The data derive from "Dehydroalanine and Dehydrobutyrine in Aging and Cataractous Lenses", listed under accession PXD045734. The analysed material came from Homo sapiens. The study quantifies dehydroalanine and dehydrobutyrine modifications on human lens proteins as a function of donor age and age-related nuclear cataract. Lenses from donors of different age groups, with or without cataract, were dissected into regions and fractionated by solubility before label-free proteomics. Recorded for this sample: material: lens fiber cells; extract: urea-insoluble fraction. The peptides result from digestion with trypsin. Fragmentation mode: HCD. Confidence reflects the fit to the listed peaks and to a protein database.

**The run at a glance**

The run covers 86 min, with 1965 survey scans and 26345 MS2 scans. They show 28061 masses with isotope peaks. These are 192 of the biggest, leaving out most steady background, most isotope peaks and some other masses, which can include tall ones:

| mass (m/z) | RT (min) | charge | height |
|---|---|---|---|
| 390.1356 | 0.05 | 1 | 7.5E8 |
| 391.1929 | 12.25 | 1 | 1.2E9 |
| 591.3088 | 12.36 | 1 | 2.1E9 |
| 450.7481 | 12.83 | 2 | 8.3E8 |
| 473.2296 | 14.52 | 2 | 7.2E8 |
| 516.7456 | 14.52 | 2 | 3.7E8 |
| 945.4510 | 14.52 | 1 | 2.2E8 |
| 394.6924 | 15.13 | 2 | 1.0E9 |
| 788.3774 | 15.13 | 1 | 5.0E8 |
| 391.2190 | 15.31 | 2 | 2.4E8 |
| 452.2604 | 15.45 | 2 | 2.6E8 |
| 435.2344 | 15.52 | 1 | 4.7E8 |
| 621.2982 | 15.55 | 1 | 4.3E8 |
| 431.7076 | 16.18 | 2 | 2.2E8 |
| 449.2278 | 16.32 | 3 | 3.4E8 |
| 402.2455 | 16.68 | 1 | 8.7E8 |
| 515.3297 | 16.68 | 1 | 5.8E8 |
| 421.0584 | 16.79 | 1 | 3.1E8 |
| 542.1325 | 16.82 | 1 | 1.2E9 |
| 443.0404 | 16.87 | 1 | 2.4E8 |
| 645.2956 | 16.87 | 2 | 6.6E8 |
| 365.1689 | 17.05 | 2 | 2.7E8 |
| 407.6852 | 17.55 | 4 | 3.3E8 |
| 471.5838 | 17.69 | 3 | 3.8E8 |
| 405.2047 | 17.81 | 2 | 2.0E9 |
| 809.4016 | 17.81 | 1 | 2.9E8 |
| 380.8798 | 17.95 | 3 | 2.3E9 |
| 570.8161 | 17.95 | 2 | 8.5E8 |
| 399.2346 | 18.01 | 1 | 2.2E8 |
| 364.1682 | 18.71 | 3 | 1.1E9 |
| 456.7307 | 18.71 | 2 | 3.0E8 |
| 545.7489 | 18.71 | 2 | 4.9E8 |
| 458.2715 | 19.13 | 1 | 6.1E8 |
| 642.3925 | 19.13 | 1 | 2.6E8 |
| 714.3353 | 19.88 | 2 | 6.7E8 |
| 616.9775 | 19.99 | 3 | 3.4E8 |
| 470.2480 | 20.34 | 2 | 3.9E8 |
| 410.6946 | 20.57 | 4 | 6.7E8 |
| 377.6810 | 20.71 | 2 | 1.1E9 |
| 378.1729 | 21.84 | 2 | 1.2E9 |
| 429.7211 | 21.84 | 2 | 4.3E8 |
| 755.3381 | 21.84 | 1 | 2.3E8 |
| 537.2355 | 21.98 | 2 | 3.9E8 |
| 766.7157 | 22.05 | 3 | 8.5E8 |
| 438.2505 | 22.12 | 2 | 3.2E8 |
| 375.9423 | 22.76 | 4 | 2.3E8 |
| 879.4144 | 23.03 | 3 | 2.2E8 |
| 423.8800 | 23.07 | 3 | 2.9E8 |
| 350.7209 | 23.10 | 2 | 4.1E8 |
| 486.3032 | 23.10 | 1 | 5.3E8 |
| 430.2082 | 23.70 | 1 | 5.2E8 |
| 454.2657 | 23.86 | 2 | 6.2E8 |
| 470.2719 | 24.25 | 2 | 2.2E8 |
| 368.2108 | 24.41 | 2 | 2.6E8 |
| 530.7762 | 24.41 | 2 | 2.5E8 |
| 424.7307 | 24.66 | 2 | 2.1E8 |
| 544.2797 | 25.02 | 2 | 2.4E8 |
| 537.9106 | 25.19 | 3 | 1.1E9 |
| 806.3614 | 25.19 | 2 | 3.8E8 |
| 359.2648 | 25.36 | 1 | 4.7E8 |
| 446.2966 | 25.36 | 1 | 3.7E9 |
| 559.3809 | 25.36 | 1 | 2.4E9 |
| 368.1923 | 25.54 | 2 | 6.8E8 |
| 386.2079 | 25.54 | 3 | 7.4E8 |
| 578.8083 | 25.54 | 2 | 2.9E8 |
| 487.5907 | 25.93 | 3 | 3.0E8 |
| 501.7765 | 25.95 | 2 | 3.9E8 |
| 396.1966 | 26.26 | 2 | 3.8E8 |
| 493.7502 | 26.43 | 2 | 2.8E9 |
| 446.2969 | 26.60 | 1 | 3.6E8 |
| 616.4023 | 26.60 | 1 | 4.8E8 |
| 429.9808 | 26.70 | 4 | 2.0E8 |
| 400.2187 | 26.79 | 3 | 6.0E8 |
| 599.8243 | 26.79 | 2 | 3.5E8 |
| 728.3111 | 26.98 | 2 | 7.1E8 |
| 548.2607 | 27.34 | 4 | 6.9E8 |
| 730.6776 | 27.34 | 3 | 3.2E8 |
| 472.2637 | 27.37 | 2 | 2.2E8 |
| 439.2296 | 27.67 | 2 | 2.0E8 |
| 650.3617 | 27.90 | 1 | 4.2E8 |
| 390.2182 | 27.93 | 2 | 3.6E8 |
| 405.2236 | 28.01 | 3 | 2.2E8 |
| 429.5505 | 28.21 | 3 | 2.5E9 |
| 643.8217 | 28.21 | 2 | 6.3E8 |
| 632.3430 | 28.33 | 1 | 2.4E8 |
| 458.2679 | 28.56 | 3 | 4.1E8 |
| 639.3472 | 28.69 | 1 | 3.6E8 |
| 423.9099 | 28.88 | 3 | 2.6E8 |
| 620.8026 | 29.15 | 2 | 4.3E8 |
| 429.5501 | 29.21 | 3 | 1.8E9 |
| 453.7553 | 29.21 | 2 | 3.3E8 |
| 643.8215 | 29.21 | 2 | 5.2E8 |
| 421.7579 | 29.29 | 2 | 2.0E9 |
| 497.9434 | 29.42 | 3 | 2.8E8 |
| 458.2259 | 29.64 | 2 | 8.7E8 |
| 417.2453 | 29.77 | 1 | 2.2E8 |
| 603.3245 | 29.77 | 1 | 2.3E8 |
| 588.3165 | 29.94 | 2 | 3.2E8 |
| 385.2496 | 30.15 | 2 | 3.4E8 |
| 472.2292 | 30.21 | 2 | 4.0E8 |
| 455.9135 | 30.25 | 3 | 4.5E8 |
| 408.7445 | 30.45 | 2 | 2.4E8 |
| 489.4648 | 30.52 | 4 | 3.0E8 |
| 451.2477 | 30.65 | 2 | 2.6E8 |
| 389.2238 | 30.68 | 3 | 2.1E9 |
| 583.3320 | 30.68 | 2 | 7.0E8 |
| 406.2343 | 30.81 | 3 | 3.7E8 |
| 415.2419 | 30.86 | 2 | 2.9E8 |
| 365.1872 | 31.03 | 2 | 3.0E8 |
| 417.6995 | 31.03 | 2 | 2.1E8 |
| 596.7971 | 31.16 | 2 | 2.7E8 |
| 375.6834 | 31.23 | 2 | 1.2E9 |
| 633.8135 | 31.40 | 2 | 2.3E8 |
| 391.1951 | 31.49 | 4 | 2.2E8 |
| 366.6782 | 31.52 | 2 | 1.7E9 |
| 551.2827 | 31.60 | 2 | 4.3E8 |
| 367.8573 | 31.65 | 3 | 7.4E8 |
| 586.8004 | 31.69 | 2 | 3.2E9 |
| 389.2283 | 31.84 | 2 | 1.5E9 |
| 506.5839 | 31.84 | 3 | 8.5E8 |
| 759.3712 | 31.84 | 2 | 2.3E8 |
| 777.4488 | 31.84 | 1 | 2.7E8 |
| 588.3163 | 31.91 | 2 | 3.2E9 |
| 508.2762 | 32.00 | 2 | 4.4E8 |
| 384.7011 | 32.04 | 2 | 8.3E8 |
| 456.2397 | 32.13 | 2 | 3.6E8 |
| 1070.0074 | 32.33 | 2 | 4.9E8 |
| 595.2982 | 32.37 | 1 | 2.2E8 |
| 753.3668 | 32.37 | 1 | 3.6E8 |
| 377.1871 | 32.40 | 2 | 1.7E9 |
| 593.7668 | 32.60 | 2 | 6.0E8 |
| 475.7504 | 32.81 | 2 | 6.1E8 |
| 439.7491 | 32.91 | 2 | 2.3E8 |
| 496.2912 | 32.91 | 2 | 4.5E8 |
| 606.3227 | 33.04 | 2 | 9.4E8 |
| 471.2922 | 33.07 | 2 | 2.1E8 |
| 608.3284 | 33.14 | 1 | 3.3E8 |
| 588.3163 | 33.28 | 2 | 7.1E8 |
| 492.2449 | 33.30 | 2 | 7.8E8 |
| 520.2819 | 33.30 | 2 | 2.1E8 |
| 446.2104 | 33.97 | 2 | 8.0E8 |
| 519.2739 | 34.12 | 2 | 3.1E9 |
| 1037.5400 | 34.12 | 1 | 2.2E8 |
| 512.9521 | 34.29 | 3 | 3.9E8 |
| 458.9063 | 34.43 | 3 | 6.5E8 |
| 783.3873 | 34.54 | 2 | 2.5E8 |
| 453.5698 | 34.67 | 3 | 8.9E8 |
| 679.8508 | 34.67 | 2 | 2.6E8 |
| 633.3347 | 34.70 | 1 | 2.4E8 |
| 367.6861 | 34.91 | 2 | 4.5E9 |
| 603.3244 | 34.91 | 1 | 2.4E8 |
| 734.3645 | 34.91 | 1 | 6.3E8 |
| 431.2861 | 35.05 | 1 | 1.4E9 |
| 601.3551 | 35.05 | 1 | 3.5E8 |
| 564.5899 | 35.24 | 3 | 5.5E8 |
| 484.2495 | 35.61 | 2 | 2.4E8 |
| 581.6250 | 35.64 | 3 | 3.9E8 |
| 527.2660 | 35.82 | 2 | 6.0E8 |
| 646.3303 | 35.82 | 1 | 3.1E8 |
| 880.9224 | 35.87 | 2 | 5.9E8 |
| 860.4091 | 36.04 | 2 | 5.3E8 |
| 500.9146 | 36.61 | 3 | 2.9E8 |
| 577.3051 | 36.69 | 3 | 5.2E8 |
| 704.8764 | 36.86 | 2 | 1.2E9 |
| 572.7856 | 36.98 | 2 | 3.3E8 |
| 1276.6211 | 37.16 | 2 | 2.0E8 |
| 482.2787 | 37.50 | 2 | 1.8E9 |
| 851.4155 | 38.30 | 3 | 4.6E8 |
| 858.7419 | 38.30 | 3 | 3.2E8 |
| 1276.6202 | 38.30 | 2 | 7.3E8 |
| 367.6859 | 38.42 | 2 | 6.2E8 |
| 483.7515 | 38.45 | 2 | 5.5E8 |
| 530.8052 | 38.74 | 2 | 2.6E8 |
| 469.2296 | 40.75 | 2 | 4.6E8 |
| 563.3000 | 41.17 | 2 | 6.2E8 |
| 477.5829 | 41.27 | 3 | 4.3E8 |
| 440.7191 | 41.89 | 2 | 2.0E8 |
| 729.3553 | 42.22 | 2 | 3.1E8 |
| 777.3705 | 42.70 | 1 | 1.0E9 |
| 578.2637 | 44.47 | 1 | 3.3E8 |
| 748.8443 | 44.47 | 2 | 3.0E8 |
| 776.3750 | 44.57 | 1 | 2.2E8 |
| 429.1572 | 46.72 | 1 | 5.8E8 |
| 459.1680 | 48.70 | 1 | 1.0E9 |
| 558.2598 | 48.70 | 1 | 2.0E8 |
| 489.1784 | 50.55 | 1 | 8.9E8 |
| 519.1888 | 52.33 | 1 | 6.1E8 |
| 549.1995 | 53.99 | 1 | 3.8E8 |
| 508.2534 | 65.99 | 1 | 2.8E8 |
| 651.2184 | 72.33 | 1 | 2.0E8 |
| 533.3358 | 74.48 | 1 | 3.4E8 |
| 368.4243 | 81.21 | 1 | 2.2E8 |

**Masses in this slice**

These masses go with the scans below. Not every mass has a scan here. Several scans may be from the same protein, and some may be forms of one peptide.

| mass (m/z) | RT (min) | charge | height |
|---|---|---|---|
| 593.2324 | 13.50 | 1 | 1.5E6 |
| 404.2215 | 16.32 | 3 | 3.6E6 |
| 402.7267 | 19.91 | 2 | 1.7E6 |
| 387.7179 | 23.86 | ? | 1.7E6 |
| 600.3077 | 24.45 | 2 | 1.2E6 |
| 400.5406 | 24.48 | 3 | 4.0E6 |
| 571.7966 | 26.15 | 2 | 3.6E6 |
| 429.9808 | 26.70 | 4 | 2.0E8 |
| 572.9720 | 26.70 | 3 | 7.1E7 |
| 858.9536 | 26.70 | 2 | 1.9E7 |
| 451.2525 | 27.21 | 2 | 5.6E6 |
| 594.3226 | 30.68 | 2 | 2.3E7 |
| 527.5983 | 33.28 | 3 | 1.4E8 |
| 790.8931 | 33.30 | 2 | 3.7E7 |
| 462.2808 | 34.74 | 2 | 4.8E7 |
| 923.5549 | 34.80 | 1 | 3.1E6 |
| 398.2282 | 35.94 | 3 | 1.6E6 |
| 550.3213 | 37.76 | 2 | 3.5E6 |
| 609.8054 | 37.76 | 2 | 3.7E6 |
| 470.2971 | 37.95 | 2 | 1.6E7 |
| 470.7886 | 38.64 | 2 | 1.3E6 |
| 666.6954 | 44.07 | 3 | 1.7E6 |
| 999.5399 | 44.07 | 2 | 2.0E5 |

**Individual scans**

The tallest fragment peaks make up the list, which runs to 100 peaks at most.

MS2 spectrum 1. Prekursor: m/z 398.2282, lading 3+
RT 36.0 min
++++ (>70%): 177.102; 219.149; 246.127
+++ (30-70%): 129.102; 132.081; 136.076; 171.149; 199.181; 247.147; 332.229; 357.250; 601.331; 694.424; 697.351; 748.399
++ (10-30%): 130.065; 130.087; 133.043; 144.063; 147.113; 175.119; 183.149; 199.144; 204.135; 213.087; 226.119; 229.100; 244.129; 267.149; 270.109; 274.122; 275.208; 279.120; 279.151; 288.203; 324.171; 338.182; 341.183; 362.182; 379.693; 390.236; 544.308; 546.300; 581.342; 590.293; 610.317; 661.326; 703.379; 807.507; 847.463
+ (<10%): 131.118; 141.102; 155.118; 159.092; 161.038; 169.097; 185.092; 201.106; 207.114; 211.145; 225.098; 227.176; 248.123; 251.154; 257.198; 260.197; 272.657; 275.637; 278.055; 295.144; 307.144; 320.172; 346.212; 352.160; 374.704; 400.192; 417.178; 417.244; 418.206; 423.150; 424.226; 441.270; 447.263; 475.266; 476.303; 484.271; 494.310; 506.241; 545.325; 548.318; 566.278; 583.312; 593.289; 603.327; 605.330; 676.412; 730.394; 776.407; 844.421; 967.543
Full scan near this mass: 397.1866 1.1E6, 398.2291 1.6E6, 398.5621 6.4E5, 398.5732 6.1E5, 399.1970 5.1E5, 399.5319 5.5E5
Best candidate: VVFVFGPD(cam)KK
Probability correct: 45%
Next best: VVFVFGPDK(cam)K (prob. 25%)
The fragments leave the site open.
Source protein: Peroxiredoxin-6 (PRDX6, P30041), if the peptide is right
Assigned peaks, assuming the first: 129.102 is y(1)-H2O; 130.087 is y(1)-NH3; 147.113 is y(1); 171.149 is a(2); 199.144 is b(2); 257.198 is y(2)-H2O; 272.657 is y(4)++; 275.208 is y(2); 346.212 is b(3); 374.704 is y(6)++; 544.308 is y(4); 601.331 is y(5); 730.394 is y(6)-H2O; 748.399 is y(6); 847.463 is y(7)

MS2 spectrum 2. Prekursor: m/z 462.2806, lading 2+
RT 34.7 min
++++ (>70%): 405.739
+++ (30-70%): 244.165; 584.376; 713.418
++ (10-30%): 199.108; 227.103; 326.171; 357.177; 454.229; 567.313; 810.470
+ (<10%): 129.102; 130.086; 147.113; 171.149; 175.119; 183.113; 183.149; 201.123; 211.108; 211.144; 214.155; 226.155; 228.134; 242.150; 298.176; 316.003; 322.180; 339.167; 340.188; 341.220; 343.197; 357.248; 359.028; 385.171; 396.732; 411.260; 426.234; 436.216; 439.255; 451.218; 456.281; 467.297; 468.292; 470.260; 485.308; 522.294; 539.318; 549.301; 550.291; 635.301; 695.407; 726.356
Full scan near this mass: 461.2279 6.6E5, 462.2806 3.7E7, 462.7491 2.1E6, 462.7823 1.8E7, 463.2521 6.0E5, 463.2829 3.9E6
Best candidate: LPEVQLPK
Probability correct: 99%
Source protein: Periaxin (PRX, Q9BXM0)
Assigned peaks: 129.102 is y(1)-H2O; 130.086 is y(1)-NH3; 147.113 is y(1); 183.149 is a(2); 199.108 is PE-CO internal; 211.144 is b(2); 214.155 is QL-CO internal; 226.155 is y(2)-H2O; 227.103 is PE internal; 228.134 is VQ internal; 242.150 is QL internal; 244.165 is y(2); 326.171 is PEV internal; 339.167 is EVQ-H2O internal; 340.188 is b(3); 341.220 is VQL internal; 357.177 is EVQ internal; 357.248 is y(3); 396.732 is y(7)-H2O++; 405.739 is y(7)++; 411.260 is a(4); 439.255 is b(4); 454.229 is PEVQ internal; 467.297 is y(4)-H2O; 470.260 is EVQL internal; 485.308 is y(4); 539.318 is a(5); 549.301 is b(5)-H2O; 550.291 is b(5)-NH3; 567.313 is b(5); 584.376 is y(5); 695.407 is y(6)-H2O; 713.418 is y(6); 810.470 is y(7)

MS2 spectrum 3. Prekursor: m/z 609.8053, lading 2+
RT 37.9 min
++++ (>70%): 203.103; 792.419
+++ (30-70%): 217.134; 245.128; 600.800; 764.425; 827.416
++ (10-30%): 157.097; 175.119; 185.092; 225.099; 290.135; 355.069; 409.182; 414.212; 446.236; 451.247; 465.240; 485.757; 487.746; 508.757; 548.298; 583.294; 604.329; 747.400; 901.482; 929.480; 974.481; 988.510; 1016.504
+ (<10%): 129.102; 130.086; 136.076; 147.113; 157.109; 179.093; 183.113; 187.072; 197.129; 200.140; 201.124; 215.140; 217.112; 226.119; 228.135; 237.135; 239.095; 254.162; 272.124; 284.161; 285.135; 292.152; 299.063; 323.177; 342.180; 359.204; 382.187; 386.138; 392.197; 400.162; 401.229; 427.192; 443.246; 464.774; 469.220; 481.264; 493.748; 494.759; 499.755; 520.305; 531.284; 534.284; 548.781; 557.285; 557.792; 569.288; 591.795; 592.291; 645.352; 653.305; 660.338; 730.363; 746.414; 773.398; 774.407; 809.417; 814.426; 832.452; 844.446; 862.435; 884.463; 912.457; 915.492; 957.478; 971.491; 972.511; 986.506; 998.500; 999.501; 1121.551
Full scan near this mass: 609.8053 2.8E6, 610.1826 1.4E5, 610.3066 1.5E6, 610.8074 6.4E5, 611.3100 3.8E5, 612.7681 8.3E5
Best candidate: PFFPFHSPSR
Probability correct: 99%
Source protein: Alpha-crystallin B chain (CRYAB, P02511)
Assigned peaks: 157.109 is y(1)-H2O; 175.119 is y(1); 217.134 is a(2); 245.128 is b(2); 272.124 is SPS internal; 292.152 is y(5)++; 342.180 is y(3)-NH3; 359.204 is y(3); 382.187 is PFH internal; 392.197 is b(3); 409.182 is HSPS internal; 414.212 is y(7)++; 446.236 is y(4); 469.220 is PFHS internal; 487.746 is y(8)++; 583.294 is y(5); 600.800 is prec-H2O++; 653.305 is PFHSPS internal; 730.363 is y(6); 827.416 is y(7); 974.481 is y(8); 1121.551 is y(9)

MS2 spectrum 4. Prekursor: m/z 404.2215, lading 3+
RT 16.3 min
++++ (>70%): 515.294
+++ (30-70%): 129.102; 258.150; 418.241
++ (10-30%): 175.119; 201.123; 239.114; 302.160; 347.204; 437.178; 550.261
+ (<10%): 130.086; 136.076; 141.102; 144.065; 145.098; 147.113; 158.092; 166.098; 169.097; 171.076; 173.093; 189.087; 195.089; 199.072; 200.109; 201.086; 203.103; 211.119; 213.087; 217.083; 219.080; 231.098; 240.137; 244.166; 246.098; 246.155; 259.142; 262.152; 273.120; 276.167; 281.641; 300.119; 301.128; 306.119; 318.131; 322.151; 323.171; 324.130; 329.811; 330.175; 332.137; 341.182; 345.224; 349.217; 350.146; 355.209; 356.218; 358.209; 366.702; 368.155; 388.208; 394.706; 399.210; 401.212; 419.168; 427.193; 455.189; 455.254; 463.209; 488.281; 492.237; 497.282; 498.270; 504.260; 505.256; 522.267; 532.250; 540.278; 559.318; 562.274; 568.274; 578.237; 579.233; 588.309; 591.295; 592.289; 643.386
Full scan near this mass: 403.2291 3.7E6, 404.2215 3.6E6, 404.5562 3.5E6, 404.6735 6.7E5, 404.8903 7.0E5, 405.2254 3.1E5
Best candidate: HTESLKPAATR
Probability correct: 99%
Source protein: 3-oxo-5-alpha-steroid 4-dehydrogenase 2 (SRD5A2, P31213)
Assigned peaks: 141.102 is PA-CO internal; 145.098 is AT-CO internal; 158.092 is y(1)-NH3; 169.097 is PA internal; 173.093 is AT internal; 175.119 is y(1); 189.087 is ES-CO internal; 199.072 is ES-H2O internal; 201.123 is SL internal; 203.103 is TE-CO internal; 211.119 is a(2); 213.087 is TE-H2O internal; 217.083 is ES internal; 231.098 is TE internal; 239.114 is b(2); 258.150 is y(5)++; 259.142 is y(2)-NH3; 276.167 is y(2); 300.119 is TES-H2O internal; 318.131 is TES internal; 330.175 is y(3)-NH3; 341.182 is PAAT internal; 347.204 is y(3); 350.146 is b(3)-H2O; 368.155 is b(3); 388.208 is b(7)-H2O++; 401.212 is y(4)-NH3; 418.241 is y(4); 427.193 is a(4); 437.178 is b(4)-H2O; 455.189 is b(4); 497.282 is y(5)-H2O; 498.270 is y(5)-NH3; 515.294 is y(5); 540.278 is a(5); 550.261 is b(5)-H2O; 568.274 is b(5); 643.386 is y(6)

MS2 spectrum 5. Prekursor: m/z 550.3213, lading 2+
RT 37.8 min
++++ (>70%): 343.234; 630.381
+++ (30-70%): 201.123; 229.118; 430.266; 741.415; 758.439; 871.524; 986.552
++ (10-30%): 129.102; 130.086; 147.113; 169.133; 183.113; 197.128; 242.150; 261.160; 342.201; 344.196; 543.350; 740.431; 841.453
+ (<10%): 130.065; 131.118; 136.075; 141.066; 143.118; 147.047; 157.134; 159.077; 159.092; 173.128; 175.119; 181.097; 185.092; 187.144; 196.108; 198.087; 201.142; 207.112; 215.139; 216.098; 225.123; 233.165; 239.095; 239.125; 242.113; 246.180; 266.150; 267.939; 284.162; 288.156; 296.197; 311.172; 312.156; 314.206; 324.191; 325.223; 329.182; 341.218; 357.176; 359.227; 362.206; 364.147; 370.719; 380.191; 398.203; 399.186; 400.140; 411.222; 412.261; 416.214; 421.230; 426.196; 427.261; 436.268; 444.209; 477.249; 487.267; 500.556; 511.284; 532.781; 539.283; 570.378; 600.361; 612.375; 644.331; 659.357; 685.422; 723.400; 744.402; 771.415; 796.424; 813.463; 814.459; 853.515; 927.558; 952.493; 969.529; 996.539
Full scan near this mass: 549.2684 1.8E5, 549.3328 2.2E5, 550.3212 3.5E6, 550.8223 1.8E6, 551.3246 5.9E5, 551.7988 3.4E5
Best candidate: LN(deam)IQSLSPVK
Probability correct: 99%
Source protein: Periaxin (PRX, Q9BXM0)
Assigned peaks: 129.102 is y(1)-H2O; 130.086 is y(1)-NH3; 147.113 is y(1); 169.133 is PV-CO internal; 185.092 is SP internal; 197.128 is PV internal; 198.087 is QS-H2O internal; 201.123 is a(2); 216.098 is QS internal; 229.118 is b(2); 242.150 is IQ internal; 246.180 is y(2); 266.150 is SPV-H2O internal; 284.162 is SPV internal; 288.156 is SLS internal; 311.172 is IQS-H2O internal; 314.206 is a(3); 324.191 is b(3)-H2O; 325.223 is y(3)-H2O; 329.182 is IQS internal; 342.201 is b(3); 343.234 is y(3); 357.176 is N(deam)IQ internal; 370.719 is y(7)-H2O++; 416.214 is QSLS internal; 427.261 is y(8)-H2O++; 430.266 is y(4); 436.268 is y(8)++; 444.209 is N(deam)IQS internal; 539.283 is b(5)-H2O; 543.350 is y(5); 612.375 is y(6)-H2O; 630.381 is y(6); 740.431 is y(7)-H2O; 741.415 is y(7)-NH3; 758.439 is y(7); 853.515 is y(8)-H2O; 871.524 is y(8); 969.529 is y(9)-NH3; 986.552 is y(9)

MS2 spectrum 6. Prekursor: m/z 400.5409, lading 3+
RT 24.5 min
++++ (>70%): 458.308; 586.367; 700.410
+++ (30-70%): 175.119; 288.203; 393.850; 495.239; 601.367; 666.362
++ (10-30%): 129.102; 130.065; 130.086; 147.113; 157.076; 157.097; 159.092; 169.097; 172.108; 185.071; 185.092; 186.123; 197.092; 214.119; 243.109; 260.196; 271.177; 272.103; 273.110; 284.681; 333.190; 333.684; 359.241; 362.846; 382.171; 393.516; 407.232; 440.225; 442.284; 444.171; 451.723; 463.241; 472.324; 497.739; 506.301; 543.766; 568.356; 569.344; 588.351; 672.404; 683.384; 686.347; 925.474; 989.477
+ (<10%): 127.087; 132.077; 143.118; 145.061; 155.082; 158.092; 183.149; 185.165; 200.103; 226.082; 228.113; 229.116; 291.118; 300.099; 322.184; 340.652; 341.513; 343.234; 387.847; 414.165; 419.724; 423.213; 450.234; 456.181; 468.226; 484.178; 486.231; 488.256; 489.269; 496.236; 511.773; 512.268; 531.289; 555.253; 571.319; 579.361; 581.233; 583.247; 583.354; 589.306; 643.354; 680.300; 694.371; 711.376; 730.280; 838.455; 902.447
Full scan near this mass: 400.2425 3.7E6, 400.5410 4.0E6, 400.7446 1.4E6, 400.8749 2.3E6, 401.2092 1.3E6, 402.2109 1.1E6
Best candidate: LPSGSDHVM(ox)LK
Probability correct: 90%
Source protein: Neural cell adhesion molecule 1 (NCAM1, P13591)
Assigned peaks: 129.102 is y(1)-H2O; 130.086 is y(1)-NH3; 147.113 is y(1); 183.149 is a(2); 260.196 is y(2); 322.184 is y(5)++; 343.234 is y(3)-CH4SO; 362.846 is y(10)+++; 407.232 is y(3); 419.724 is y(8)-CH4SO++; 423.213 is y(7)++; 451.723 is y(8)++; 463.241 is y(9)-CH4SO++; 486.231 is y(9)-H2O++; 489.269 is y(4)-NH3; 495.239 is y(9)++; 506.301 is y(4); 543.766 is y(10)++; 579.361 is y(5)-CH4SO; 643.354 is y(5); 902.447 is y(8); 925.474 is y(9)-CH4SO; 989.477 is y(9)

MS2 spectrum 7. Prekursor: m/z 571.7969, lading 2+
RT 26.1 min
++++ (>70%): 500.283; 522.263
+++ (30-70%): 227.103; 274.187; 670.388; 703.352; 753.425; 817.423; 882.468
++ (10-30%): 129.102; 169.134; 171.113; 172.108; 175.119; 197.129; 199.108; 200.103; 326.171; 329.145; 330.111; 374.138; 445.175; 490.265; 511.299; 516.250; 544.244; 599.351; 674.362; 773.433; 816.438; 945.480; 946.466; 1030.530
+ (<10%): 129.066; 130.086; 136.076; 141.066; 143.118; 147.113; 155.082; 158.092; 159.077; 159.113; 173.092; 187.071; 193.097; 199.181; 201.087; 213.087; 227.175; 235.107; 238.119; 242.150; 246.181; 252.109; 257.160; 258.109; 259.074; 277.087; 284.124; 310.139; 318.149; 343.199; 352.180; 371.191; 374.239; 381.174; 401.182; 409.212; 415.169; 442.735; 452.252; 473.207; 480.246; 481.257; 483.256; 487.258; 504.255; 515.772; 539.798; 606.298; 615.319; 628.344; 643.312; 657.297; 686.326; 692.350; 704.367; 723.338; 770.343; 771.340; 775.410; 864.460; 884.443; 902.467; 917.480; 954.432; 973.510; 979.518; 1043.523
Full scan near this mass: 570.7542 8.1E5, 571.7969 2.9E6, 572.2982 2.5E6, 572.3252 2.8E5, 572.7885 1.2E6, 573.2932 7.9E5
Best candidate: VPEM(ox)AVPEVR
Probability correct: 99%
Source protein: Periaxin (PRX, Q9BXM0)
Assigned peaks: 158.092 is y(1)-NH3; 169.134 is a(2); 175.119 is y(1); 197.129 is b(2); 257.160 is y(2)-NH3; 274.187 is y(2); 318.149 is M(ox)AV internal; 326.171 is b(3); 374.138 is PEM(ox) internal; 409.212 is y(7)++; 445.175 is PEM(ox)A internal; 473.207 is b(4); 480.246 is b(5)-CH4SO; 483.256 is y(4)-NH3; 490.265 is y(9)-CH4SO++; 500.283 is y(4); 516.250 is a(5); 522.263 is y(9)++; 539.798 is prec-CH4SO++; 544.244 is b(5); 599.351 is y(5); 615.319 is a(6); 643.312 is b(6); 670.388 is y(6); 753.425 is y(7)-CH4SO; 817.423 is y(7); 882.468 is y(8)-CH4SO; 946.466 is y(8); 979.518 is y(9)-CH4SO; 1043.523 is y(9)
Further peaks fit a co-eluting peptide: IGAEVYHNLK [z=2] - 147.113 is y(1); 171.113 is b(2); 242.150 is b(3); 371.191 is b(4); 374.239 is y(3); 511.299 is y(4); 674.362 is y(5); 773.433 is y(6); 902.467 is y(7); 973.510 is y(8); 1030.530 is y(9)

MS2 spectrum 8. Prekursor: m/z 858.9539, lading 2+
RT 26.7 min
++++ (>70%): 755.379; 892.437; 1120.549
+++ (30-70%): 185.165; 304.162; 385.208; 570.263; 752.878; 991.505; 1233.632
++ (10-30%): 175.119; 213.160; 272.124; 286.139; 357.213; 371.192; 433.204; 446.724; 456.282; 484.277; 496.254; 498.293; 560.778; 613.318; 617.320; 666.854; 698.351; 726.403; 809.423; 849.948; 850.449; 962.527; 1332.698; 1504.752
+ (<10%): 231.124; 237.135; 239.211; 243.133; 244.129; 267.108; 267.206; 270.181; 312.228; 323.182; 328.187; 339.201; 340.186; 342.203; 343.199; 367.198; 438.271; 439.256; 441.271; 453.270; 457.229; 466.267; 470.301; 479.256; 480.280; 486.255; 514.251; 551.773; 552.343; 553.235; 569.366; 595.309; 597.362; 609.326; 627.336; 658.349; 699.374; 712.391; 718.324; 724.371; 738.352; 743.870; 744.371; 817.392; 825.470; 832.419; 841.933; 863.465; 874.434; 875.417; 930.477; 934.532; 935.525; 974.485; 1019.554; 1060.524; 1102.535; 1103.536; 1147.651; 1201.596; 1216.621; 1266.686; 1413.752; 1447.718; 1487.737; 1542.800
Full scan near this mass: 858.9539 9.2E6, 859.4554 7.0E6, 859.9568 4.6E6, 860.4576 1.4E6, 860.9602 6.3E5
Best candidate: VLGDVIEVHGKHEER
Probability correct: 99%
Source protein: Alpha-crystallin B chain (CRYAB, P02511)
Assigned peaks: 175.119 is y(1); 185.165 is a(2); 213.160 is b(2); 237.135 is VH internal; 243.133 is IE internal; 267.108 is HE internal; 270.181 is b(3); 272.124 is GDV internal; 286.139 is LGD internal; 304.162 is y(2); 323.182 is HGK internal; 328.187 is DVI internal; 342.203 is VIE internal; 357.213 is a(4); 367.198 is b(4)-H2O; 385.208 is b(4); 433.204 is y(3); 441.271 is VIEV internal; 446.724 is y(7)++; 456.282 is a(5); 457.229 is DVIE internal; 466.267 is b(5)-H2O; 484.277 is b(5); 496.254 is y(8)++; 551.773 is y(9)-H2O++; 553.235 is y(4)-NH3; 560.778 is y(9)++; 569.366 is a(6); 570.263 is y(4); 597.362 is b(6); 617.320 is y(10)++; 666.854 is y(11)++; 698.351 is y(5); 724.371 is y(12)++; 726.403 is b(7); 738.352 is y(6)-NH3; 743.870 is y(13)-H2O++; 744.371 is y(13)-NH3++; 752.878 is y(13)++; 755.379 is y(6); 809.423 is y(14)++; 825.470 is b(8); 849.948 is prec-H2O++; 850.449 is prec-NH3++; 874.434 is y(7)-H2O; 875.417 is y(7)-NH3; 892.437 is y(7); 934.532 is a(9); 962.527 is b(9); 974.485 is y(8)-NH3; 991.505 is y(8); 1019.554 is b(10); 1102.535 is y(9)-H2O; 1103.536 is y(9)-H2O isotope; 1120.549 is y(9); 1147.651 is b(11); 1233.632 is y(10); 1266.686 is b(12)-H2O; 1332.698 is y(11); 1413.752 is b(13); 1447.718 is y(12); 1504.752 is y(13); 1542.800 is b(14)

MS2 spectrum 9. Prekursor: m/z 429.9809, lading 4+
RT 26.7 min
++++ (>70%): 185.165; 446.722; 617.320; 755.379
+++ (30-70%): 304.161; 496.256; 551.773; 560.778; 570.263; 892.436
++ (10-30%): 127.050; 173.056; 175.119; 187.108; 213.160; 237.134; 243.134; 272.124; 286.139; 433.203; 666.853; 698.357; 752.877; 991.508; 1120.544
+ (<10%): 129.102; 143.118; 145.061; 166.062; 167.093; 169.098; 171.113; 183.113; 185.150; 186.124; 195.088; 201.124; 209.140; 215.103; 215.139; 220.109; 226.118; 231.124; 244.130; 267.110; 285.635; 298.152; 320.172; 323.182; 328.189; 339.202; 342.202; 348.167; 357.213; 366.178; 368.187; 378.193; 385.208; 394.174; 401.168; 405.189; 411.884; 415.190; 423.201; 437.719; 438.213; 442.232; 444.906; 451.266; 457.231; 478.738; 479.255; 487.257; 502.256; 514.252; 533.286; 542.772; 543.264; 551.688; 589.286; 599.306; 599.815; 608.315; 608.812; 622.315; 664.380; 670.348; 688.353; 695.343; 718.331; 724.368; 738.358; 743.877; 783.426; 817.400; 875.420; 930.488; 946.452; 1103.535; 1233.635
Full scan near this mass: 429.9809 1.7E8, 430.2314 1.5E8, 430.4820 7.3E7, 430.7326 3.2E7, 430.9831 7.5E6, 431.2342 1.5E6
The same neutral mass as scan 8, in a different charge state and at about the same time. Recurring here: that scan's y(8)++, y(9), y(9)++, y(10), y(10)++, y(11)++, y(12)++ and y(13)++.
Best candidate: VLGDVIEVHGKHEER
Probability correct: 99%
Source protein: Alpha-crystallin B chain (CRYAB, P02511)
Assigned peaks: 143.118 is LG-CO internal; 145.061 is GD-CO internal; 167.093 is HG-CO internal; 171.113 is LG internal; 173.056 is GD internal; 175.119 is y(1); 185.165 is a(2); 186.124 is GK internal; 187.108 is DV-CO internal; 195.088 is HG internal; 209.140 is VH-CO internal; 213.160 is b(2); 215.103 is DV internal; 215.139 is IE-CO internal; 237.134 is VH internal; 243.134 is IE internal; 267.110 is HE internal; 272.124 is GDV internal; 285.635 is y(4)++; 286.139 is LGD internal; 298.152 is y(7)+++; 304.161 is y(2); 323.182 is HGK internal; 328.189 is DVI internal; 342.202 is VIE internal; 348.167 is EVH-H2O internal; 357.213 is a(4); 366.178 is EVH internal; 378.193 is y(6)++; 385.208 is b(4); 411.884 is y(10)+++; 415.190 is y(3)-H2O; 423.201 is EVHG internal; 433.203 is y(3); 437.719 is y(7)-H2O++; 438.213 is y(7)-NH3++; 444.906 is y(11)+++; 446.722 is y(7)++; 457.231 is DVIE internal; 487.257 is y(8)-H2O++; 496.256 is y(8)++; 502.256 is y(13)+++; 551.773 is y(9)-H2O++; 560.778 is y(9)++; 570.263 is y(4); 608.315 is y(10)-H2O++; 608.812 is y(10)-NH3++; 617.320 is y(10)++; 666.853 is y(11)++; 698.357 is y(5); 724.368 is y(12)++; 738.358 is y(6)-NH3; 743.877 is y(13)-H2O++; 752.877 is y(13)++; 755.379 is y(6); 875.420 is y(7)-NH3; 892.436 is y(7); 991.508 is y(8); 1120.544 is y(9); 1233.635 is y(10)

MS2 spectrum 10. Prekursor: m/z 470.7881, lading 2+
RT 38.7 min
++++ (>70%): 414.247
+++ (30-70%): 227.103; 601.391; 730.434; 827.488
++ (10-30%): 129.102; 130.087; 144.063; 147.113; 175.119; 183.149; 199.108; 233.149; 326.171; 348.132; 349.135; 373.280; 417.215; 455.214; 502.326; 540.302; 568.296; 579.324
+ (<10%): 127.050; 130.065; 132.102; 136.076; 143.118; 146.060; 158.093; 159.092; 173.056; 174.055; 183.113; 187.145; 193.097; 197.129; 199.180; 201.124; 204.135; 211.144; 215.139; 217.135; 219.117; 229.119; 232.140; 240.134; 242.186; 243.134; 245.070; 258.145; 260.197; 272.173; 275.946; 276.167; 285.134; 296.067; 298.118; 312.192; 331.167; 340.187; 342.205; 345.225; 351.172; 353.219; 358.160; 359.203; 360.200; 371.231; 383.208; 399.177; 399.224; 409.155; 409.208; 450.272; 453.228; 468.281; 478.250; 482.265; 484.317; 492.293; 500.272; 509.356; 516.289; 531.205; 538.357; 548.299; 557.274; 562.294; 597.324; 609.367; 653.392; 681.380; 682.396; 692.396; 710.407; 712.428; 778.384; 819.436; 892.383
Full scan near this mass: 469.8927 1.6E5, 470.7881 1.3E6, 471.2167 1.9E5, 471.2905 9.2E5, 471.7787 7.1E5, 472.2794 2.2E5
Best candidate: LPEVQ(deam)LLK
Probability correct: 99%
Source protein: Periaxin (PRX, Q9BXM0)
Assigned peaks: 129.102 is y(1)-H2O; 130.087 is y(1)-NH3; 147.113 is y(1); 183.149 is a(2); 211.144 is b(2); 242.186 is y(2)-H2O; 260.197 is y(2); 312.192 is a(3); 326.171 is PEV internal; 340.187 is b(3); 342.205 is VQ(deam)L internal; 358.160 is EVQ(deam) internal; 373.280 is y(3); 414.247 is y(7)++; 455.214 is PEVQ(deam) internal; 502.326 is y(4); 540.302 is a(5); 568.296 is b(5); 601.391 is y(5); 681.380 is b(6); 712.428 is y(6)-H2O; 730.434 is y(6); 827.488 is y(7)

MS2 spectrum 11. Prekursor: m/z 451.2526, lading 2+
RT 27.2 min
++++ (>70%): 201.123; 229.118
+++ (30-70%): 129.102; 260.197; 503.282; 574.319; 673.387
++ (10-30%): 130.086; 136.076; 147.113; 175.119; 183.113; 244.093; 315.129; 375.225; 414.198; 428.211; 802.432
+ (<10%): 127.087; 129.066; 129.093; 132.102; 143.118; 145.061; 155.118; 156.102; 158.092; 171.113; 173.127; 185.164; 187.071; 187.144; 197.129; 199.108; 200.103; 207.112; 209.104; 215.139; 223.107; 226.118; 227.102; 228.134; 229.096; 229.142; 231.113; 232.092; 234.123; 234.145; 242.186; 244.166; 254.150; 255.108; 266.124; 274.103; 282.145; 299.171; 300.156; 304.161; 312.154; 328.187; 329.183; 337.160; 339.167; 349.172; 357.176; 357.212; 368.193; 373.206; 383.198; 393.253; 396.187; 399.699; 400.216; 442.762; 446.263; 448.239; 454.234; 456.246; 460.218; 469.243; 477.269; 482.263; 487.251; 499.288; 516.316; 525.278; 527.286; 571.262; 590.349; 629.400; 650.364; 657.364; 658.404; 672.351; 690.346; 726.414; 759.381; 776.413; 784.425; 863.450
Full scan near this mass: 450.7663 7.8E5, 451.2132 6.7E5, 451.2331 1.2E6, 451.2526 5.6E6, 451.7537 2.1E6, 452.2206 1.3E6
Best candidate: VEVAGADLK
Probability correct: 99%
Source protein: Periaxin (PRX, Q9BXM0)
Assigned peaks: 129.066 is AG internal; 129.102 is y(1)-H2O; 130.086 is y(1)-NH3; 143.118 is VA-CO internal; 147.113 is y(1); 171.113 is VA internal; 187.071 is AD internal; 200.103 is AGA internal; 201.123 is a(2); 228.134 is VAG internal; 229.118 is b(2); 242.186 is y(2)-H2O; 244.093 is GAD internal; 260.197 is y(2); 282.145 is EVA-H2O internal; 299.171 is VAGA internal; 300.156 is EVA internal; 315.129 is AGAD internal; 328.187 is b(3); 357.176 is EVAG internal; 357.212 is y(3)-H2O; 375.225 is y(3); 446.263 is y(4); 456.246 is b(5); 499.288 is a(6); 503.282 is y(5); 527.286 is b(6); 574.319 is y(6); 673.387 is y(7); 784.425 is y(8)-H2O; 802.432 is y(8)

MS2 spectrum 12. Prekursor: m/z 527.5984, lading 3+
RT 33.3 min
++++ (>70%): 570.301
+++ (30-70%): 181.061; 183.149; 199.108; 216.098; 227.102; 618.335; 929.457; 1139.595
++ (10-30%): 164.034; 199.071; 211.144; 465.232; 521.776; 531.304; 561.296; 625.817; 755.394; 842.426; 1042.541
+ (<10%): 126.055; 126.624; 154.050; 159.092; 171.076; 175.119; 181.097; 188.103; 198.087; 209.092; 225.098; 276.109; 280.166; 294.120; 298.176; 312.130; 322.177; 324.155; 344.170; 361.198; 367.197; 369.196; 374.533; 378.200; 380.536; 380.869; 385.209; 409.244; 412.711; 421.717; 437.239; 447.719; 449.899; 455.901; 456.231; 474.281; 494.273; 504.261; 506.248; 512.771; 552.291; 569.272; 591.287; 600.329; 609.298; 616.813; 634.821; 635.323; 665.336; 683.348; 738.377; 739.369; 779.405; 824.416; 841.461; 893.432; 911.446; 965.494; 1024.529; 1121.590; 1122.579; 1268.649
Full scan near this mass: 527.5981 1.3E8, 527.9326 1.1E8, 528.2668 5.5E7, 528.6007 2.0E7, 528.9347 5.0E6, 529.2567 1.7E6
Best candidate: SQPEPLSSHSGLWR
Probability correct: 99%
Source protein: Transmembrane protein 114 (TMEM114, B3SHH9)
Assigned peaks: 159.092 is Imm-W; 175.119 is y(1); 183.149 is PL-CO internal; 188.103 is a(2); 198.087 is b(2)-H2O; 199.071 is b(2)-NH3; 199.108 is PE-CO internal; 209.092 is PE-H2O internal; 211.144 is PL internal; 216.098 is b(2); 225.098 is SH internal; 227.102 is PE internal; 280.166 is PLS-H2O internal; 294.120 is SSH-H2O internal; 298.176 is PLS internal; 312.130 is SSH internal; 324.155 is PEP internal; 344.170 is y(2)-NH3; 361.198 is y(2); 369.196 is y(6)-H2O++; 378.200 is y(6)++; 385.209 is PLSS internal; 412.711 is y(7)-H2O++; 421.717 is y(7)++; 437.239 is PEPL internal; 455.901 is y(12)+++; 456.231 is y(8)-H2O++; 465.232 is y(8)++; 474.281 is y(3); 512.771 is y(9)-H2O++; 521.776 is y(9)++; 531.304 is y(4); 561.296 is y(10)-H2O++; 570.301 is y(10)++; 600.329 is y(5)-H2O; 609.298 is PLSSHS internal; 618.335 is y(5); 625.817 is y(11)-H2O++; 634.821 is y(11)++; 635.323 is y(11)++ isotope; 683.348 is y(12)++; 739.369 is b(7); 755.394 is y(6); 824.416 is y(7)-H2O; 842.426 is y(7); 911.446 is y(8)-H2O; 929.457 is y(8); 1024.529 is y(9)-H2O; 1042.541 is y(9); 1121.590 is y(10)-H2O; 1139.595 is y(10); 1268.649 is y(11)

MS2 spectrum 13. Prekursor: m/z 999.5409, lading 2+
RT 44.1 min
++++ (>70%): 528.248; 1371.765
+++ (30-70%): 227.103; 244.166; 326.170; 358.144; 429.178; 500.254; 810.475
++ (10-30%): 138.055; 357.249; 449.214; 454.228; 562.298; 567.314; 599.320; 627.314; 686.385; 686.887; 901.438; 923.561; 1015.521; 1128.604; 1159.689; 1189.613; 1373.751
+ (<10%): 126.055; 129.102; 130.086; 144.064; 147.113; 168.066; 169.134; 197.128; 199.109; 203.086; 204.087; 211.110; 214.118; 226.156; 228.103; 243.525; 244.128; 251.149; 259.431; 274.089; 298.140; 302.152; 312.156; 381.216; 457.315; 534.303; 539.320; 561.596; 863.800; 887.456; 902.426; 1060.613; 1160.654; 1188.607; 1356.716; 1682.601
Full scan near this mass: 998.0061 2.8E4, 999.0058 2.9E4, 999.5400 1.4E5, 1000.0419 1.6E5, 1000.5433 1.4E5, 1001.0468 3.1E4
Compared with scan 2, the neutral mass is about 1074.52 Da heavier. Recurring here: that scan's y(1), y(2), y(3) and y(7).
Best candidate: VPEMAVPDVHLPEVQLPK
Probability correct: 99%
Source protein: Periaxin (PRX, Q9BXM0)
Assigned peaks: 129.102 is y(1)-H2O; 130.086 is y(1)-NH3; 147.113 is y(1); 169.134 is a(2); 197.128 is b(2); 199.109 is PE-CO internal; 203.086 is MA internal; 226.156 is y(2)-H2O; 227.103 is PE internal; 244.166 is y(2); 251.149 is HL internal; 302.152 is MAV internal; 312.156 is VPD internal; 326.170 is b(3); 357.249 is y(3); 358.144 is PEM internal; 429.178 is PEMA internal; 449.214 is PDVH internal; 454.228 is PEVQ internal; 500.254 is a(5); 528.248 is b(5); 562.298 is PDVHL internal; 567.314 is PEVQL internal; 599.320 is a(6); 627.314 is b(6); 686.385 is y(12)++; 686.887 is y(12)++ isotope; 810.475 is y(7); 923.561 is y(8); 1060.613 is y(9); 1159.689 is y(10); 1188.607 is b(11); 1371.765 is y(12)

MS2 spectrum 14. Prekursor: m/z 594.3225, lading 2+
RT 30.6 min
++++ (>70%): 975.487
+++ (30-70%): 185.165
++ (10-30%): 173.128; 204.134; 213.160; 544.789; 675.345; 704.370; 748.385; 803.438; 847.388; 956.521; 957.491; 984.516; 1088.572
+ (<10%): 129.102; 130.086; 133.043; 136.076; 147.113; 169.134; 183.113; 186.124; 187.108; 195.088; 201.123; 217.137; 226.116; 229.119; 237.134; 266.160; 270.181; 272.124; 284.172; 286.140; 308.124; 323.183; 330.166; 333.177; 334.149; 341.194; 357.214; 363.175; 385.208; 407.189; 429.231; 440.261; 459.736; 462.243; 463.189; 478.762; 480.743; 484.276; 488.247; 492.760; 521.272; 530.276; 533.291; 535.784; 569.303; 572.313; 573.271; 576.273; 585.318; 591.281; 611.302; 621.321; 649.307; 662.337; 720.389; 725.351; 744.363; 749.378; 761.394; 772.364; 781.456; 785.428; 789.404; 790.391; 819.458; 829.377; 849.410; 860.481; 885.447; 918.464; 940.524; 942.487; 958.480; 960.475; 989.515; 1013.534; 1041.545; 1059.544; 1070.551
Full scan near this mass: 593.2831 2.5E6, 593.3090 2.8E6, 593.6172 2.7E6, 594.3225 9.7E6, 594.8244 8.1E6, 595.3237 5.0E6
Best candidate: not identified

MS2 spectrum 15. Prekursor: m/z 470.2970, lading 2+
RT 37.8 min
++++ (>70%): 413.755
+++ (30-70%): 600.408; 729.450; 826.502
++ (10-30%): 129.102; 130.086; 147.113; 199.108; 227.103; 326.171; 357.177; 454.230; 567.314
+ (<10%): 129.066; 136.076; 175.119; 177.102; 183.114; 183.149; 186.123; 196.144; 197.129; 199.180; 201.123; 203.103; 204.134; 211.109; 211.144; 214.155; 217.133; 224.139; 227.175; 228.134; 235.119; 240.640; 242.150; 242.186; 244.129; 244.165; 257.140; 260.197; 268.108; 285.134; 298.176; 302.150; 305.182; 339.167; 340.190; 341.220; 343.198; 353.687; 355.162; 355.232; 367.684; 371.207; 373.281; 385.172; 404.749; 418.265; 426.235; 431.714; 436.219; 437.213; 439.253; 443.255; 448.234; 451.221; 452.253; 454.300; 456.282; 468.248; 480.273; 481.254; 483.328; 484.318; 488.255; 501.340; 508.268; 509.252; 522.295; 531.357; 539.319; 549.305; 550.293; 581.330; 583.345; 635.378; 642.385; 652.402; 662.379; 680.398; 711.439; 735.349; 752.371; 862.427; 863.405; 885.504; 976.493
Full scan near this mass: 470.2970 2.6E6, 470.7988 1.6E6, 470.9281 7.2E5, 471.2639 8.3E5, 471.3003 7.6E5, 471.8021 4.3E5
Against scan 10, this peptide measures about 0.98 Da lighter. Shared peaks include that scan's b(2), b(3), y(1), y(2) and y(3). Moved by the same mass: scan 10's b(5) to 567.314, b(6) to 680.398, y(4) to 501.340, y(5) to 600.408, y(6) to 729.450.
Best candidate: LPEVQLLK
Probability correct: 99%
Source protein: Periaxin (PRX, Q9BXM0)
Assigned peaks: 129.102 is y(1)-H2O; 130.086 is y(1)-NH3; 147.113 is y(1); 183.149 is a(2); 199.108 is PE-CO internal; 199.180 is LL-CO internal; 211.144 is b(2); 214.155 is QL-CO internal; 227.103 is PE internal; 227.175 is LL internal; 228.134 is VQ internal; 242.150 is QL internal; 242.186 is y(2)-H2O; 260.197 is y(2); 326.171 is PEV internal; 339.167 is EVQ-H2O internal; 340.190 is b(3); 341.220 is VQL internal; 355.232 is QLL internal; 357.177 is EVQ internal; 373.281 is y(3); 404.749 is y(7)-H2O++; 413.755 is y(7)++; 439.253 is b(4); 454.230 is PEVQ internal; 454.300 is VQLL internal; 483.328 is y(4)-H2O; 484.318 is y(4)-NH3; 501.340 is y(4); 539.319 is a(5); 549.305 is b(5)-H2O; 567.314 is b(5); 600.408 is y(5); 652.402 is a(6); 680.398 is b(6); 711.439 is y(6)-H2O; 729.450 is y(6); 826.502 is y(7)

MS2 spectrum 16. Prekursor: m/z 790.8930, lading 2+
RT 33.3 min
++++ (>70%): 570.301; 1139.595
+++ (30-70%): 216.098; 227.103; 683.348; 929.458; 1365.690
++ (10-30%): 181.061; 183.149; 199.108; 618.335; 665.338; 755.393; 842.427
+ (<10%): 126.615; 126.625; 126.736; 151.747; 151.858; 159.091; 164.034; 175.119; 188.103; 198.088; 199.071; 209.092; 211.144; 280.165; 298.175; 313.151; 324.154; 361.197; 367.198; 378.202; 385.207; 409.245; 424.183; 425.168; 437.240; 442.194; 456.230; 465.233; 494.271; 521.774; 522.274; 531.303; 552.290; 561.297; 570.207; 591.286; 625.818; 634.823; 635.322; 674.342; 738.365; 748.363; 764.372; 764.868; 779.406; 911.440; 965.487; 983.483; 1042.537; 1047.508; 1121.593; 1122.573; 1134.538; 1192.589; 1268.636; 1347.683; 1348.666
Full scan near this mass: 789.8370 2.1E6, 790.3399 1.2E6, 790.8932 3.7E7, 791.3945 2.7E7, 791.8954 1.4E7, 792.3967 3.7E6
Same neutral mass as scan 12, at another charge and at about the same time. Shared peaks include that scan's y(8)++, y(9), y(9)++, y(10), y(10)++, y(11), y(11)++ and y(12)++.
Best candidate: SQPEPLSSHSGLWR
Probability correct: 99%
Source protein: Transmembrane protein 114 (TMEM114, B3SHH9)
Assigned peaks: 159.091 is Imm-W; 175.119 is y(1); 183.149 is PL-CO internal; 188.103 is a(2); 198.088 is b(2)-H2O; 199.071 is b(2)-NH3; 199.108 is PE-CO internal; 209.092 is PE-H2O internal; 211.144 is PL internal; 216.098 is b(2); 227.103 is PE internal; 280.165 is PLS-H2O internal; 298.175 is PLS internal; 313.151 is b(3); 324.154 is PEP internal; 361.197 is y(2); 385.207 is PLSS internal; 424.183 is b(4)-H2O; 425.168 is b(4)-NH3; 437.240 is PEPL internal; 442.194 is b(4); 456.230 is y(8)-H2O++; 465.233 is y(8)++; 521.774 is y(9)++; 522.274 is y(9)++ isotope; 531.303 is y(4); 561.297 is y(10)-H2O++; 570.301 is y(10)++; 618.335 is y(5); 625.818 is y(11)-H2O++; 634.823 is y(11)++; 674.342 is y(12)-H2O++; 683.348 is y(12)++; 738.365 is y(6)-NH3; 755.393 is y(6); 842.427 is y(7); 911.440 is y(8)-H2O; 929.458 is y(8); 1042.537 is y(9); 1121.593 is y(10)-H2O; 1122.573 is y(10)-NH3; 1139.595 is y(10); 1268.636 is y(11); 1347.683 is y(12)-H2O; 1348.666 is y(12)-NH3; 1365.690 is y(12)

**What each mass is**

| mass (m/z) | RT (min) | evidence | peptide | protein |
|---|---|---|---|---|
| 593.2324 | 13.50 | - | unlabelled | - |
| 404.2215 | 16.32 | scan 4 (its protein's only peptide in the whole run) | HTESLKPAATR | SRD5A2 (rests on one peptide) |
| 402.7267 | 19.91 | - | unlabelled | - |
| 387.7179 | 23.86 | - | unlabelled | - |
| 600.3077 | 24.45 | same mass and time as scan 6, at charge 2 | LPSGSDHVM(ox)LK | NCAM1 |
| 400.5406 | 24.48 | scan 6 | LPSGSDHVM(ox)LK | NCAM1 |
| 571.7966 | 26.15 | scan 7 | VPEM(ox)AVPEVR | PRX |
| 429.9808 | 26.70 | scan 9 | VLGDVIEVHGKHEER | CRYAB |
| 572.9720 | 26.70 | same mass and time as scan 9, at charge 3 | VLGDVIEVHGKHEER | CRYAB |
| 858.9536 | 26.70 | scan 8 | VLGDVIEVHGKHEER | CRYAB |
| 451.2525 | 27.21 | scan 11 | VEVAGADLK | PRX |
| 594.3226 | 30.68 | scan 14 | unlabelled | - |
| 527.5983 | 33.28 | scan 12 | SQPEPLSSHSGLWR | TMEM114 |
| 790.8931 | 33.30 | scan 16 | SQPEPLSSHSGLWR | TMEM114 |
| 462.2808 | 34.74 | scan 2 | LPEVQLPK | PRX |
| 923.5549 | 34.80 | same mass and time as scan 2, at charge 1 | LPEVQLPK | PRX |
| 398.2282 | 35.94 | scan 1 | VVFVFGPD(cam)KK (only a guess) | PRDX6, if the peptide is right |
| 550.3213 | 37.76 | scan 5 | LN(deam)IQSLSPVK | PRX |
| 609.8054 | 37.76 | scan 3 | PFFPFHSPSR | CRYAB |
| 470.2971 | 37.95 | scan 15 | LPEVQLLK | PRX |
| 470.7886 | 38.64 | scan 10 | LPEVQ(deam)LLK | PRX |
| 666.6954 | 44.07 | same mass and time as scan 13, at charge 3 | VPEMAVPDVHLPEVQLPK | PRX |
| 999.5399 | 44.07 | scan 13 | VPEMAVPDVHLPEVQLPK | PRX |

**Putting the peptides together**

- Scans 2, 5, 7, 10, 11, 13 and 15: 6 peptides of Periaxin (PRX, Q9BXM0). These scans cover residues 127-136, 481-490, 517-524, 543-550, 608-625 and 1007-1015 of its 1461 residues.
- Scans 3, 8 and 9: 2 peptides of Alpha-crystallin B chain (CRYAB, P02511). These scans cover residues 13-22 and 93-107 of its 175 residues.